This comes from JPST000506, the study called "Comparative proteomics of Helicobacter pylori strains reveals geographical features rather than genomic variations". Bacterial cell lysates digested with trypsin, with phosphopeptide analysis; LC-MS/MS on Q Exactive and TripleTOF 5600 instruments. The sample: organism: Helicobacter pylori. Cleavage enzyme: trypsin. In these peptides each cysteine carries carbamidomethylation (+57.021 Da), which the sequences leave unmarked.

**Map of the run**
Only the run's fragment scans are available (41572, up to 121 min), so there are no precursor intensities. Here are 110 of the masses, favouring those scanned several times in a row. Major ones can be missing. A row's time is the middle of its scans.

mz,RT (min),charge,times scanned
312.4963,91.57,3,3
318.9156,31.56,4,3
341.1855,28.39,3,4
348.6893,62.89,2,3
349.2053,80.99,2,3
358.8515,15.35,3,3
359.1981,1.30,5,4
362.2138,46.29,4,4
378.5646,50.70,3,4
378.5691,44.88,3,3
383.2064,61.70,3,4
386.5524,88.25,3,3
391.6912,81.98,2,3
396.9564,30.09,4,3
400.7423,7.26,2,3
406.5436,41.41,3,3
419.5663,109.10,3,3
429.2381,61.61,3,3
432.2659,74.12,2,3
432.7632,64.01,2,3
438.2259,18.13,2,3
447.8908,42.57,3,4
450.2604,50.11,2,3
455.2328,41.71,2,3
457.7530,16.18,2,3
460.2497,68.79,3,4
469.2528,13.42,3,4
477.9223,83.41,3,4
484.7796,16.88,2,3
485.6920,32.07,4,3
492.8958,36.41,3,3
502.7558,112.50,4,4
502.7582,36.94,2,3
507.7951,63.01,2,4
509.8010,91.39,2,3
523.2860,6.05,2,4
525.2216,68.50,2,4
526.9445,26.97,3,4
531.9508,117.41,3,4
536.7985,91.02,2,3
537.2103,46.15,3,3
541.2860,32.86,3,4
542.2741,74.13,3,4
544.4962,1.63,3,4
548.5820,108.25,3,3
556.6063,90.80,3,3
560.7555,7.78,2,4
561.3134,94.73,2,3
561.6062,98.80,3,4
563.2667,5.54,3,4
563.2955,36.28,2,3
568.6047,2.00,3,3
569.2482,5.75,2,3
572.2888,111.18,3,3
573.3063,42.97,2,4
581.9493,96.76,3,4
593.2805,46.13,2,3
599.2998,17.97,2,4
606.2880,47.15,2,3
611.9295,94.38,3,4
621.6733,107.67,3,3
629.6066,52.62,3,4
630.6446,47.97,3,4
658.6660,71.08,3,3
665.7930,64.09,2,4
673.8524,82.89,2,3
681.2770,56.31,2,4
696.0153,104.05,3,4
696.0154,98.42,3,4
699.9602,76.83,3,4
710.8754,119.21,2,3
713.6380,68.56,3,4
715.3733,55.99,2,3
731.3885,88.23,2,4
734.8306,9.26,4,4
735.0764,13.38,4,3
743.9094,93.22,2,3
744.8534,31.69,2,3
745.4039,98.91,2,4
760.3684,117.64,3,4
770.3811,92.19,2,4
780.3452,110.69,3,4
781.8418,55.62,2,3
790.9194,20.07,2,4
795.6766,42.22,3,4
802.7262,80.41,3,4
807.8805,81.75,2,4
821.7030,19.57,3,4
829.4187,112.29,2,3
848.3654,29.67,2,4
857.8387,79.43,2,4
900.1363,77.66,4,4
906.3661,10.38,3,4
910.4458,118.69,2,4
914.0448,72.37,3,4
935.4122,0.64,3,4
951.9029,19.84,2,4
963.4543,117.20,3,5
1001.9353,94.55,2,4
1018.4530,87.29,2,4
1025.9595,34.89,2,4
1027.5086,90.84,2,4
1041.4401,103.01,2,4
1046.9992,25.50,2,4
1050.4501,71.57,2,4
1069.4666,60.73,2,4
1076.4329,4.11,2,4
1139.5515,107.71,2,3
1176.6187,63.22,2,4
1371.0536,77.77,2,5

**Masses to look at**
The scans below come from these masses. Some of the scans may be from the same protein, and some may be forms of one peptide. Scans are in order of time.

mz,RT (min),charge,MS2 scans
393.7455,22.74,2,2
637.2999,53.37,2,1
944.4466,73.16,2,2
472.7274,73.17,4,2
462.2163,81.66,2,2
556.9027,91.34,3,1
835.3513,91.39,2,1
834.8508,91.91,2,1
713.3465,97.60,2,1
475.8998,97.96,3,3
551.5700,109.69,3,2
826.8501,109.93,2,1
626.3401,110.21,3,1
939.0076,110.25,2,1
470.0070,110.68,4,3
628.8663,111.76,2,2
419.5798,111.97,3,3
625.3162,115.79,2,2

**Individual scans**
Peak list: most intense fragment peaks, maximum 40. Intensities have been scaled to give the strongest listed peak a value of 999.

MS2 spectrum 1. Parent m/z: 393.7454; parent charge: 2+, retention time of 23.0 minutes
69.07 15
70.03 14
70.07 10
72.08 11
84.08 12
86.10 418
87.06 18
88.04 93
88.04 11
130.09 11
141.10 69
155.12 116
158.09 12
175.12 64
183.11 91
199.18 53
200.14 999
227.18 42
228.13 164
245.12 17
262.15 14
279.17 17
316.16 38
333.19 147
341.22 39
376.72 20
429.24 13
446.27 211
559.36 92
Suggested sequence: NIILASR, 99%
Matched peaks: 86.10 -> immonium L/I, 87.06 -> a1, 158.09 -> y1-17, 175.12 -> y1, 199.18 -> int II-28, 200.14 -> a2, 227.18 -> int II, 228.13 -> b2, 245.12 -> y2-17, 262.15 -> y2, 316.16 -> y3-17, 333.19 -> y3, 341.22 -> b3, 429.24 -> y4-17, 446.27 -> y4, 559.36 -> y5

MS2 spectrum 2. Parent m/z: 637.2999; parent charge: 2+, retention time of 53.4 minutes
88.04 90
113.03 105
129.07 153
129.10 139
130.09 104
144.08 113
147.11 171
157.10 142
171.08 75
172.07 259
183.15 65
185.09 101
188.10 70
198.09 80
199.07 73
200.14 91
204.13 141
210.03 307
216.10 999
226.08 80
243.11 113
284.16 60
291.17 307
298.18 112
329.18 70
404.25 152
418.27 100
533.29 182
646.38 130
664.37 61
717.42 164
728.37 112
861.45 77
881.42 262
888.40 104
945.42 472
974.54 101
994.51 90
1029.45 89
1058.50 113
Suggested sequence: TNIGCYM(+15.99)TGIK, 99%
Matched peaks: 129.10 -> y1-18, 130.09 -> y1-17, 147.11 -> y1, 188.10 -> a2, 198.09 -> b2-18, 199.07 -> b2-17, 216.10 -> b2, 329.18 -> b3, 418.27 -> y4, 664.37 -> y6-64, 728.37 -> y6, 881.42 -> y8-64, 888.40 -> y7, 945.42 -> y8, 994.51 -> y9-64, 1058.50 -> y9

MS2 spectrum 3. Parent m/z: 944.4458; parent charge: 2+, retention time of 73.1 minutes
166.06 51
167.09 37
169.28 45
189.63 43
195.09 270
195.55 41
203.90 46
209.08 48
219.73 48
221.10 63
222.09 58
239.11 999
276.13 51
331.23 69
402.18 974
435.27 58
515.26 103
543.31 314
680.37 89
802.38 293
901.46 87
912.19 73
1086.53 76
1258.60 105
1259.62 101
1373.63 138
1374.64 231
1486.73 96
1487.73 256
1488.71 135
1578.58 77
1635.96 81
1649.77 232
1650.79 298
Suggested sequence: THYIDTANYEHPDLAK, 99%
Matched peaks: 221.10 -> b2-18, 239.11 -> b2, 331.23 -> y3, 402.18 -> b3, 515.26 -> b4, 543.31 -> y5, 680.37 -> y6, 802.38 -> b7, 1086.53 -> y9, 1258.60 -> y11, 1373.63 -> y12, 1374.64 -> y12 13C, 1486.73 -> y13, 1649.77 -> y14

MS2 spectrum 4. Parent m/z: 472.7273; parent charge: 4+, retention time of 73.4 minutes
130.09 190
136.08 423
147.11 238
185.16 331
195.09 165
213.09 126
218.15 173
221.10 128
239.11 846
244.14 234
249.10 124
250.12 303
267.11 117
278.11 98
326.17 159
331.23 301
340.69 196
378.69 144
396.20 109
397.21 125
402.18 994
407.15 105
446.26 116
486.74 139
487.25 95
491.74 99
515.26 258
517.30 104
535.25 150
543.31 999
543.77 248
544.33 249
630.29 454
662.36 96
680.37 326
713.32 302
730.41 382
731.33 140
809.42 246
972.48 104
The same neutral mass as scan 3, in a different charge state and at about the same time. Recurring here: scan 3's b2, b3, b4, y3, y5 and y6.
Suggested sequence: THYIDTANYEHPDLAK, 99%
Matched peaks: 130.09 -> y1-17, 136.08 -> immonium Y, 147.11 -> y1, 213.09 -> int PD, 218.15 -> y2, 221.10 -> b2-18, 239.11 -> b2, 249.10 -> int EH-18, 250.12 -> int NY-28, 267.11 -> int EH, 278.11 -> int NY, 326.17 -> int PDL, 331.23 -> y3, 340.69 -> y6^2, 396.20 -> y7-18^2, 397.21 -> int PDLA, 402.18 -> b3, 407.15 -> int NYE, 446.26 -> y4, 486.74 -> y8^2, 515.26 -> b4, 535.25 -> y9-17^2, 543.31 -> y5, 543.77 -> y9^2, 630.29 -> b5, 662.36 -> y6-18, 680.37 -> y6, 713.32 -> b6-18, 809.42 -> y7, 972.48 -> y8

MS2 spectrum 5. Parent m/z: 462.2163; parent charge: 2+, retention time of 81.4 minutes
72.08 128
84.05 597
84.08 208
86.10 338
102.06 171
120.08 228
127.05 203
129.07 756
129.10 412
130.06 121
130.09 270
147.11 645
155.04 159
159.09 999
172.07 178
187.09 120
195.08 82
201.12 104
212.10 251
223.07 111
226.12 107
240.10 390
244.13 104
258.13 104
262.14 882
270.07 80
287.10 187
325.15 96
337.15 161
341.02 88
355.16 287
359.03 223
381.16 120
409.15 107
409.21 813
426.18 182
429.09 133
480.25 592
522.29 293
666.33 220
Suggested sequence: EQWAFDK, 99%
Matched peaks: 84.05 -> immonium E-18, 84.08 -> immonium K-17, 102.06 -> a1, 120.08 -> immonium F, 129.10 -> y1-18, 130.09 -> y1-17, 147.11 -> y1, 159.09 -> immonium W, 240.10 -> b2-18, 244.13 -> y2-18, 262.14 -> y2, 325.15 -> y5-17^2, 409.21 -> y3, 426.18 -> b3-18, 480.25 -> y4, 666.33 -> y5

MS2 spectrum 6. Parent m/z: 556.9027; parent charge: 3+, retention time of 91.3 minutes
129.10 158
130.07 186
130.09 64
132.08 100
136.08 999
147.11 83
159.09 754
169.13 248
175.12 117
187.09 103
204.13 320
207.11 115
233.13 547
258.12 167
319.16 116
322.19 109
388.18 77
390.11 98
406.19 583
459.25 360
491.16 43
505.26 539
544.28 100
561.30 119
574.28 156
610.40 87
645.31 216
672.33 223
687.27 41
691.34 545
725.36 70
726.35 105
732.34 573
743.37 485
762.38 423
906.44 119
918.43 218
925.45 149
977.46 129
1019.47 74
Suggested sequence: M(+15.99)ICNDTWSADHFR, 99%
Matched peaks: 159.09 -> immonium W, 175.12 -> y1, 233.13 -> a2, 322.19 -> y2, 390.11 -> int CND, 459.25 -> y3, 491.16 -> int CNDT, 574.28 -> y4, 645.31 -> y5, 687.27 -> b6-64, 732.34 -> y6, 918.43 -> y7, 1019.47 -> y8
Apparently also in the isolation window: KVNSDQAYAWVSDGK (3+, m/z 556.61): 147.11 -> y1, 204.13 -> y2, 319.16 -> y3, 406.19 -> y4, 505.26 -> y5, 544.28 -> b5, 691.34 -> y6, 743.37 -> b7, 762.38 -> y7, 925.45 -> y8

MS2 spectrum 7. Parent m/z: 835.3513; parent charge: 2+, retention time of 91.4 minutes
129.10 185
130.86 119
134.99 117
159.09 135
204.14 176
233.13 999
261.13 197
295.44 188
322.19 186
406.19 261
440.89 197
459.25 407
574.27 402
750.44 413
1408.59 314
Suggested sequence: M(+15.99)ICNDTWSADHFR as its M+1 isotope, 70%
Matched peaks: 159.09 -> immonium W, 233.13 -> a2, 261.13 -> b2, 322.19 -> y2, 459.25 -> y3, 574.27 -> y4, 1408.59 -> y11

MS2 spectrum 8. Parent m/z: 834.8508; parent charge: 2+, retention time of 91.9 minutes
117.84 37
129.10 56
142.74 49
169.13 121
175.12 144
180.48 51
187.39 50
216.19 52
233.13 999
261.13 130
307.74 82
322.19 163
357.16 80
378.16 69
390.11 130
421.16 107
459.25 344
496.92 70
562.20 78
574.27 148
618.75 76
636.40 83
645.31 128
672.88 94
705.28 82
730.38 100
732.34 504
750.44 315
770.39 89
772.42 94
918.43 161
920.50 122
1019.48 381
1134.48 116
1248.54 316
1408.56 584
Same neutral mass as scan 6, at another charge. The peaks in common include that scan's y1, y2, y3, y4, y5, y6, y7 and y8.
Suggested sequence: M(+15.99)ICNDTWSADHFR, 99%
Matched peaks: 175.12 -> y1, 233.13 -> a2, 261.13 -> b2, 322.19 -> y2, 357.16 -> b3-64, 390.11 -> int CND, 421.16 -> b3, 459.25 -> y3, 574.27 -> y4, 645.31 -> y5, 732.34 -> y6, 918.43 -> y7, 1019.48 -> y8, 1134.48 -> y9, 1248.54 -> y10, 1408.56 -> y11

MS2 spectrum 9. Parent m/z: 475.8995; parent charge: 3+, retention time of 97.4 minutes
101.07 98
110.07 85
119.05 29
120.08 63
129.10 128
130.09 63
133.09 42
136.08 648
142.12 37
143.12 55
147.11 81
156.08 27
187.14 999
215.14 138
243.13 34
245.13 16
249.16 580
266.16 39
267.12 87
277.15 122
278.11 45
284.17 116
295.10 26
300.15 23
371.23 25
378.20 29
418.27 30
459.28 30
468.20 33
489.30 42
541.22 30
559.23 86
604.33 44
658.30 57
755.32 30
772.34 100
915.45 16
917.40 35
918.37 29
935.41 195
Suggested sequence: TLYIYNVCDHK, 99%
Matched peaks: 110.07 -> immonium H, 129.10 -> y1-18, 130.09 -> y1-17, 136.08 -> immonium Y, 147.11 -> y1, 187.14 -> a2, 215.14 -> b2, 249.16 -> int LY-28, 266.16 -> y2-18, 277.15 -> int LY, 278.11 -> int YN, 284.17 -> y2, 378.20 -> b3, 468.20 -> y7^2, 541.22 -> y4-18, 559.23 -> y4, 658.30 -> y5, 755.32 -> y6-17, 772.34 -> y6, 917.40 -> y7-18, 918.37 -> y7-17, 935.41 -> y7

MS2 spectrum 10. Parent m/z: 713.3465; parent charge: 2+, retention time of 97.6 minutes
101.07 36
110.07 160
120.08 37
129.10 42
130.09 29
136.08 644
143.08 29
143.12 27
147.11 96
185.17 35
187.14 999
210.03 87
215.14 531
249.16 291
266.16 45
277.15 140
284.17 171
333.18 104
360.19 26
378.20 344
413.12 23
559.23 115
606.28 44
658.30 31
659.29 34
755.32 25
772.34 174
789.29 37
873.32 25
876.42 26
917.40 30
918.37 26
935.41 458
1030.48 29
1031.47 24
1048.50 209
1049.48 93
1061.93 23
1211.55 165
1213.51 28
The same neutral mass as scan 9, in a different charge state and at about the same time. The peaks in common include that scan's b2, b3, y1, y2, y4, y5, y6 and y7.
Suggested sequence: TLYIYNVCDHK, 99%
Matched peaks: 110.07 -> immonium H, 129.10 -> y1-18, 130.09 -> y1-17, 136.08 -> immonium Y, 147.11 -> y1, 187.14 -> a2, 215.14 -> b2, 249.16 -> int LY-28, 266.16 -> y2-18, 277.15 -> int LY, 284.17 -> y2, 360.19 -> b3-18, 378.20 -> b3, 413.12 -> int CDH, 559.23 -> y4, 606.28 -> y9^2, 658.30 -> y5, 772.34 -> y6, 917.40 -> y7-18, 918.37 -> y7-17, 935.41 -> y7, 1030.48 -> y8-18, 1048.50 -> y8, 1211.55 -> y9

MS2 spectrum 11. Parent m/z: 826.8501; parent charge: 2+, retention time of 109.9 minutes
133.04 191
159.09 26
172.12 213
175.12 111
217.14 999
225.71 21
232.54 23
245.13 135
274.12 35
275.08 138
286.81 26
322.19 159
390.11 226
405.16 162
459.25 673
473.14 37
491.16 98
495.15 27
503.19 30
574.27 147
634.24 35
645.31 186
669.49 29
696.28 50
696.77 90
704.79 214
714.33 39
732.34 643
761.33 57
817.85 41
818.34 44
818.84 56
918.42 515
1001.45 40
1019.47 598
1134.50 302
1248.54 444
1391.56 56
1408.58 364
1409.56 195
Compared with scan 6, this peptide measures about 16.00 Da lighter. Shared peaks include scan 6's y1, y2, y3, y4, y5, y6, y7 and y8.
Suggested sequence: MICNDTWSADHFR, 99%
Matched peaks: 133.04 -> immonium C(cam), 159.09 -> immonium W, 175.12 -> y1, 217.14 -> a2, 245.13 -> b2, 274.12 -> int IC, 275.08 -> int CN, 322.19 -> y2, 390.11 -> int CND, 405.16 -> b3, 459.25 -> y3, 491.16 -> int CNDT, 574.27 -> y4, 634.24 -> b5, 645.31 -> y5, 696.28 -> y11-17^2, 704.79 -> y11^2, 714.33 -> y6-18, 732.34 -> y6, 761.33 -> y12^2, 817.85 -> precursor-18^2, 818.34 -> precursor-17^2, 818.84 -> precursor-17^2 13C, 918.42 -> y7, 1001.45 -> y8-18, 1019.47 -> y8, 1134.50 -> y9, 1248.54 -> y10, 1391.56 -> y11-17, 1408.58 -> y11

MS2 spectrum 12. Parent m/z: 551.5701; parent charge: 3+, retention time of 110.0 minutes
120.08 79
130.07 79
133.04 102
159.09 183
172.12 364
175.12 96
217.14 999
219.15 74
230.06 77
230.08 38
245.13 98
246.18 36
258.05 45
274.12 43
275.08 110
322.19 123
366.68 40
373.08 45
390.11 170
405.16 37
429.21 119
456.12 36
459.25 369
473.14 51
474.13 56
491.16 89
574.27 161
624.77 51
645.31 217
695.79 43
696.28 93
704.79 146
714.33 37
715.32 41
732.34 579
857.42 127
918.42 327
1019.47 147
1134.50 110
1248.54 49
Same neutral mass as scan 11, at another charge and at about the same time. Recurring here: that scan's y4, y5, y6, y7, y8, y9, y10 and y11^2.
Suggested sequence: MICNDTWSADHFR, 99%
Matched peaks: 120.08 -> immonium F, 133.04 -> immonium C(cam), 159.09 -> immonium W, 175.12 -> y1, 217.14 -> a2, 230.08 -> int ND, 245.13 -> b2, 274.12 -> int IC, 275.08 -> int CN, 322.19 -> y2, 366.68 -> y6^2, 390.11 -> int CND, 405.16 -> b3, 459.25 -> y3, 491.16 -> int CNDT, 574.27 -> y4, 624.77 -> y10^2, 645.31 -> y5, 695.79 -> y11-18^2, 696.28 -> y11-17^2, 704.79 -> y11^2, 714.33 -> y6-18, 715.32 -> y6-17, 732.34 -> y6, 918.42 -> y7, 1019.47 -> y8, 1134.50 -> y9, 1248.54 -> y10

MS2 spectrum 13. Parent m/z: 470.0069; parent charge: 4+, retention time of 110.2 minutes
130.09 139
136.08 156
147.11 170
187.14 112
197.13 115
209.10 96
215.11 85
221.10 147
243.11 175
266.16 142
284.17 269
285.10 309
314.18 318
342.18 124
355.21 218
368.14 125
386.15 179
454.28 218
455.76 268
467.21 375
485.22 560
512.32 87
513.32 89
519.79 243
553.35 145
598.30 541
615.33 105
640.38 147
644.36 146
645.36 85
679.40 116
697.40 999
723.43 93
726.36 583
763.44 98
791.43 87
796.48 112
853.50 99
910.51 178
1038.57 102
Suggested sequence: M(+15.99)HTVLQIGAGGVGSVVAHK, 99%
Matched peaks: 130.09 -> y1-17, 147.11 -> y1, 209.10 -> int AH, 221.10 -> b2-64, 243.11 -> b4^2, 266.16 -> y8^3, 284.17 -> y2, 285.10 -> b2, 355.21 -> y3, 368.14 -> b3-18, 386.15 -> b3, 454.28 -> y4, 455.76 -> y10^2, 467.21 -> b4-18, 485.22 -> b4, 519.79 -> y12^2, 553.35 -> y5, 598.30 -> b5, 640.38 -> y6, 697.40 -> y7, 726.36 -> b6, 853.50 -> y9, 910.51 -> y10, 1038.57 -> y12

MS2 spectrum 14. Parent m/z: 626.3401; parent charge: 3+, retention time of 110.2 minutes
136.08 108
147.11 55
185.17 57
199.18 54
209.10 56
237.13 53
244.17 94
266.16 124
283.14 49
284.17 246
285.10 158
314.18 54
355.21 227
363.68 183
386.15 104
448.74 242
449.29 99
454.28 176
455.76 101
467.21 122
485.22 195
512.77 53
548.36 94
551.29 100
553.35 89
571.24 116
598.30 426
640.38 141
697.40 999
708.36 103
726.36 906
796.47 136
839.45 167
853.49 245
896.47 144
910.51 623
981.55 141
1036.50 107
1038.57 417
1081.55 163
Same neutral mass as scan 13, at another charge and at about the same time. Recurring here: that scan's y4, y5, y6, y7, y9, y10, y10^2 and y12.
Suggested sequence: M(+15.99)HTVLQIGAGGVGSVVAHK, 99%
Matched peaks: 147.11 -> y1, 209.10 -> int AH, 266.16 -> y2-18, 284.17 -> y2, 285.10 -> b2, 355.21 -> y3, 363.68 -> b6^2, 386.15 -> b3, 448.74 -> b8^2, 454.28 -> y4, 455.76 -> y10^2, 467.21 -> b4-18, 485.22 -> b4, 512.77 -> b10^2, 553.35 -> y5, 598.30 -> b5, 640.38 -> y6, 697.40 -> y7, 708.36 -> b6-18, 726.36 -> b6, 796.47 -> y8, 839.45 -> b7, 853.49 -> y9, 896.47 -> b8, 910.51 -> y10, 981.55 -> y11, 1038.57 -> y12, 1081.55 -> b11

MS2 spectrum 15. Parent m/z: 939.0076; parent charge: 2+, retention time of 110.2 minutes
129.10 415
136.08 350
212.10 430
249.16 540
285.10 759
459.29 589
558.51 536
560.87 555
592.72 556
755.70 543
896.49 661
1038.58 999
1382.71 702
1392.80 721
Suggested sequence: M(+15.99)HTVLQIGAGGVGSVVAHK, 60%
Matched peaks: 129.10 -> y1-18, 285.10 -> b2, 1038.58 -> y12, 1392.80 -> y15

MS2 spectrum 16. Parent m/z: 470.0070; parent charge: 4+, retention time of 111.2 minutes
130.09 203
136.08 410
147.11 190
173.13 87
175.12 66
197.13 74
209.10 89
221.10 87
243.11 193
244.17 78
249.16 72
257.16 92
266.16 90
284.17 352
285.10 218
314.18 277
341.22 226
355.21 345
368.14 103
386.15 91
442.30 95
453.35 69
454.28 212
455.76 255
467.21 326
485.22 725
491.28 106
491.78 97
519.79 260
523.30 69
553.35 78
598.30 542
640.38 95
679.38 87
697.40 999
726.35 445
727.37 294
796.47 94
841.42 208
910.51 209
Same precursor as scan 13. The peaks in common include that scan's y4, y5, y6, y7, y8^3, y10, y10^2 and y12^2.
Suggested sequence: M(+15.99)HTVLQIGAGGVGSVVAHK, 99%
Matched peaks: 130.09 -> y1-17, 147.11 -> y1, 209.10 -> int AH, 221.10 -> b2-64, 243.11 -> b4^2, 266.16 -> y8^3, 284.17 -> y2, 285.10 -> b2, 341.22 -> int VLQ, 355.21 -> y3, 368.14 -> b3-18, 386.15 -> b3, 454.28 -> y4, 455.76 -> y10^2, 467.21 -> b4-18, 485.22 -> b4, 491.28 -> y11^2, 519.79 -> y12^2, 553.35 -> y5, 598.30 -> b5, 640.38 -> y6, 679.38 -> y7-18, 697.40 -> y7, 726.35 -> b6, 796.47 -> y8, 910.51 -> y10

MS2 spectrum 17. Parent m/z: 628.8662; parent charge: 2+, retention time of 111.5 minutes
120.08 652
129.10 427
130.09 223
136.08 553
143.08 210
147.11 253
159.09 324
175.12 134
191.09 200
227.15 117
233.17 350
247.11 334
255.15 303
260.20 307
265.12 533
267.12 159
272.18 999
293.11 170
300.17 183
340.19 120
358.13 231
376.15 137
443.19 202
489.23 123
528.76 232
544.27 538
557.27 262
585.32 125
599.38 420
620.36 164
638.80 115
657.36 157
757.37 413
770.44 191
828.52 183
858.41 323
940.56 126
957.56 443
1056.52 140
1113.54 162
Suggested sequence: WIETKPLEIK, 99%
Matched peaks: 129.10 -> y1-18, 130.09 -> y1-17, 147.11 -> y1, 159.09 -> immonium W, 260.20 -> y2, 272.18 -> a2, 300.17 -> b2, 340.19 -> int PLE, 599.38 -> y5, 620.36 -> precursor-17^2, 828.52 -> y7, 957.56 -> y8

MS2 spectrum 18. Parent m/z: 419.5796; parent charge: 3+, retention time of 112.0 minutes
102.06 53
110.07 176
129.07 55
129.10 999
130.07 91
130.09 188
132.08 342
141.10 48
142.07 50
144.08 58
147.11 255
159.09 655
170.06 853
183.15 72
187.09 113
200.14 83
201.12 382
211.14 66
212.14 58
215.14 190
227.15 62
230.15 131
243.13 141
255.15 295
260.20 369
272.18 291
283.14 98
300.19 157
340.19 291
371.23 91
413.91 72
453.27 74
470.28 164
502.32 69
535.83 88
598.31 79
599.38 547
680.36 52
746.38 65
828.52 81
Same neutral mass as scan 17, at another charge and at about the same time. Recurring here: scan 17's y1, y2, y5 and y7.
Suggested sequence: WIETKPLEIK, 99%
Matched peaks: 102.06 -> immonium E, 129.10 -> y1-18, 130.09 -> y1-17, 147.11 -> y1, 159.09 -> immonium W, 260.20 -> y2, 272.18 -> a2, 300.19 -> y5^2, 340.19 -> int PLE, 371.23 -> y3-18, 413.91 -> precursor-17^3, 453.27 -> int PLEI, 470.28 -> y8-18^2, 502.32 -> y4, 535.83 -> y9^2, 599.38 -> y5, 828.52 -> y7

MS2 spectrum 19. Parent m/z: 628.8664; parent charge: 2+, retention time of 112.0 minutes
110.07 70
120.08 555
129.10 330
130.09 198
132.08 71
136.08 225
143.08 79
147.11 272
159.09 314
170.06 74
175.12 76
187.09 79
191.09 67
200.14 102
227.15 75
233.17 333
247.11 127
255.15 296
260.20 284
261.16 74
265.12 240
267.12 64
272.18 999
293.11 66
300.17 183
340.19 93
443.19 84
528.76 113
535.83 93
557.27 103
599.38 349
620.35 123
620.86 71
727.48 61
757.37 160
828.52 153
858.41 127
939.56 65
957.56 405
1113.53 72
The same precursor as scan 17. The peaks in common include that scan's b2, y1, y2, y5, y7 and y8.
Suggested sequence: WIETKPLEIK, 99%
Matched peaks: 129.10 -> y1-18, 130.09 -> y1-17, 147.11 -> y1, 159.09 -> immonium W, 260.20 -> y2, 272.18 -> a2, 300.17 -> b2, 340.19 -> int PLE, 535.83 -> y9^2, 599.38 -> y5, 620.35 -> precursor-17^2, 727.48 -> y6, 828.52 -> y7, 939.56 -> y8-18, 957.56 -> y8

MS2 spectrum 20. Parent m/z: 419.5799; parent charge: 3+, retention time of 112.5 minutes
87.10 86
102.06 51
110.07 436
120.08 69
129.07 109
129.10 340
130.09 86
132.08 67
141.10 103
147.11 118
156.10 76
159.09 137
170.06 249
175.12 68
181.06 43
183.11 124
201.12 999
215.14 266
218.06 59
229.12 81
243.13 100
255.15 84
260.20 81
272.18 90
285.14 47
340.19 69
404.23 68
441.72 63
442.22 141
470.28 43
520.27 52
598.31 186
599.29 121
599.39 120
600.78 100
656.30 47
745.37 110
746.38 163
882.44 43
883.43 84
Suggested sequence: WIETKPLEIK, 60%
Matched peaks: 102.06 -> immonium E, 129.10 -> y1-18, 130.09 -> y1-17, 147.11 -> y1, 159.09 -> immonium W, 260.20 -> y2, 272.18 -> a2, 470.28 -> y8-18^2

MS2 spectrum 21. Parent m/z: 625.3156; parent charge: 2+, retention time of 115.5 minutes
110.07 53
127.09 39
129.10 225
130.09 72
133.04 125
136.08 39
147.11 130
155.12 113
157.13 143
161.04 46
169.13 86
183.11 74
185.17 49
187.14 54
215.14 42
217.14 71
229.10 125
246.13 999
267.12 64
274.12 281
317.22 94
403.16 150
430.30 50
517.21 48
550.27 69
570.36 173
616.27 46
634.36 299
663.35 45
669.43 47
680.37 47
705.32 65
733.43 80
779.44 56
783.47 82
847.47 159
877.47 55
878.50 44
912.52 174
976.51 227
Suggested sequence: CLENVGM(+15.99)LGIK, 99%
Matched peaks: 129.10 -> y1-18, 130.09 -> y1-17, 133.04 -> a1, 147.11 -> y1, 246.13 -> a2, 274.12 -> b2, 317.22 -> y3, 403.16 -> b3, 430.30 -> y4, 517.21 -> b4, 570.36 -> y6-64, 616.27 -> b5, 634.36 -> y6, 669.43 -> y7-64, 733.43 -> y7, 783.47 -> y8-64, 847.47 -> y8, 912.52 -> y9-64, 976.51 -> y9

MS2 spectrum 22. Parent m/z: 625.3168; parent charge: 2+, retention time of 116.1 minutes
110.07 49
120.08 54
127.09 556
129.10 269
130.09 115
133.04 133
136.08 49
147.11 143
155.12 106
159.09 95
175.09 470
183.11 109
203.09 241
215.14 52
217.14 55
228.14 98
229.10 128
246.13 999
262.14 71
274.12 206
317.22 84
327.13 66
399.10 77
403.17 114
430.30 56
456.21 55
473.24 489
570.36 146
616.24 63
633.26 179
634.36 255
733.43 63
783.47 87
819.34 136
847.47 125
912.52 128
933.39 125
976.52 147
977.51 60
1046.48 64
Same precursor as scan 21. The peaks in common include scan 21's b3, y1, y3, y4, y6, y7, y8 and y9.
Suggested sequence: CLENVGM(+15.99)LGIK, 99%
Matched peaks: 129.10 -> y1-18, 130.09 -> y1-17, 133.04 -> a1, 147.11 -> y1, 246.13 -> a2, 274.12 -> b2, 317.22 -> y3, 403.17 -> b3, 430.30 -> y4, 570.36 -> y6-64, 634.36 -> y6, 733.43 -> y7, 783.47 -> y8-64, 847.47 -> y8, 912.52 -> y9-64, 976.52 -> y9
Apparently also in the isolation window: AMLNWCPNDK (2+, m/z 624.78): 203.09 -> b2, 262.14 -> y2, 473.24 -> y4, 633.26 -> y5, 819.34 -> y6, 933.39 -> y7, 1046.48 -> y8

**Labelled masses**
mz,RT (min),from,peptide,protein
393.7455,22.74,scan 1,NIILASR,Saccharopine dehydrogenase family protein (A0A0M0MVJ3)
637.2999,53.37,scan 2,TNIGCYM(+15.99)TGIK,Saccharopine dehydrogenase family protein (A0A0M0MVJ3)
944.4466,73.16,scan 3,THYIDTANYEHPDLAK,Saccharopine dehydrogenase family protein (A0A0M0MVJ3)
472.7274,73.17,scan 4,THYIDTANYEHPDLAK,Saccharopine dehydrogenase family protein (A0A0M0MVJ3)
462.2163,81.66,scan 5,EQWAFDK,Saccharopine dehydrogenase family protein (A0A0M0MVJ3)
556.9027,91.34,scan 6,M(+15.99)ICNDTWSADHFR,Saccharopine dehydrogenase family protein (A0A0M0MVJ3)
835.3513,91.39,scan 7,M(+15.99)ICNDTWSADHFR as its M+1 isotope (uncertain),"Saccharopine dehydrogenase family protein (A0A0M0MVJ3), if the peptide is right"
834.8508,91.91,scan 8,M(+15.99)ICNDTWSADHFR,Saccharopine dehydrogenase family protein (A0A0M0MVJ3)
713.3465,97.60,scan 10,TLYIYNVCDHK,Saccharopine dehydrogenase family protein (A0A0M0MVJ3)
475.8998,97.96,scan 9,TLYIYNVCDHK,Saccharopine dehydrogenase family protein (A0A0M0MVJ3)
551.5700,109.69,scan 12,MICNDTWSADHFR,Saccharopine dehydrogenase family protein (A0A0M0MVJ3)
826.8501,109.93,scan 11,MICNDTWSADHFR,Saccharopine dehydrogenase family protein (A0A0M0MVJ3)
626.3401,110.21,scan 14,M(+15.99)HTVLQIGAGGVGSVVAHK,Saccharopine dehydrogenase family protein (A0A0M0MVJ3)
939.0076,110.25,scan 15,M(+15.99)HTVLQIGAGGVGSVVAHK (uncertain),"Saccharopine dehydrogenase family protein (A0A0M0MVJ3), if the peptide is right"
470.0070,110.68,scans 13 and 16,M(+15.99)HTVLQIGAGGVGSVVAHK,Saccharopine dehydrogenase family protein (A0A0M0MVJ3)
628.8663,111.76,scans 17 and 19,WIETKPLEIK,Saccharopine dehydrogenase family protein (A0A0M0MVJ3)
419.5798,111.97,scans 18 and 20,WIETKPLEIK,Saccharopine dehydrogenase family protein (A0A0M0MVJ3)
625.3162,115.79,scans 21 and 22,CLENVGM(+15.99)LGIK,Saccharopine dehydrogenase family protein (A0A0M0MVJ3)

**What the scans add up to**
- Scans 1, 2, 3, 4, 5, 6, 8, 9, 10, 11, 12, 13, 14, 16, 17, 18, 19, 21 and 22: 9 peptides of Saccharopine dehydrogenase family protein (F7218_02925, A0A0M0MVJ3). These scans cover residues 1-19, 29-35, 101-116, 121-127, 204-213, 263-273, 306-316, 322-332 and 357-369 of its 399 residues. Scans 7, 15 and 20 may belong here too.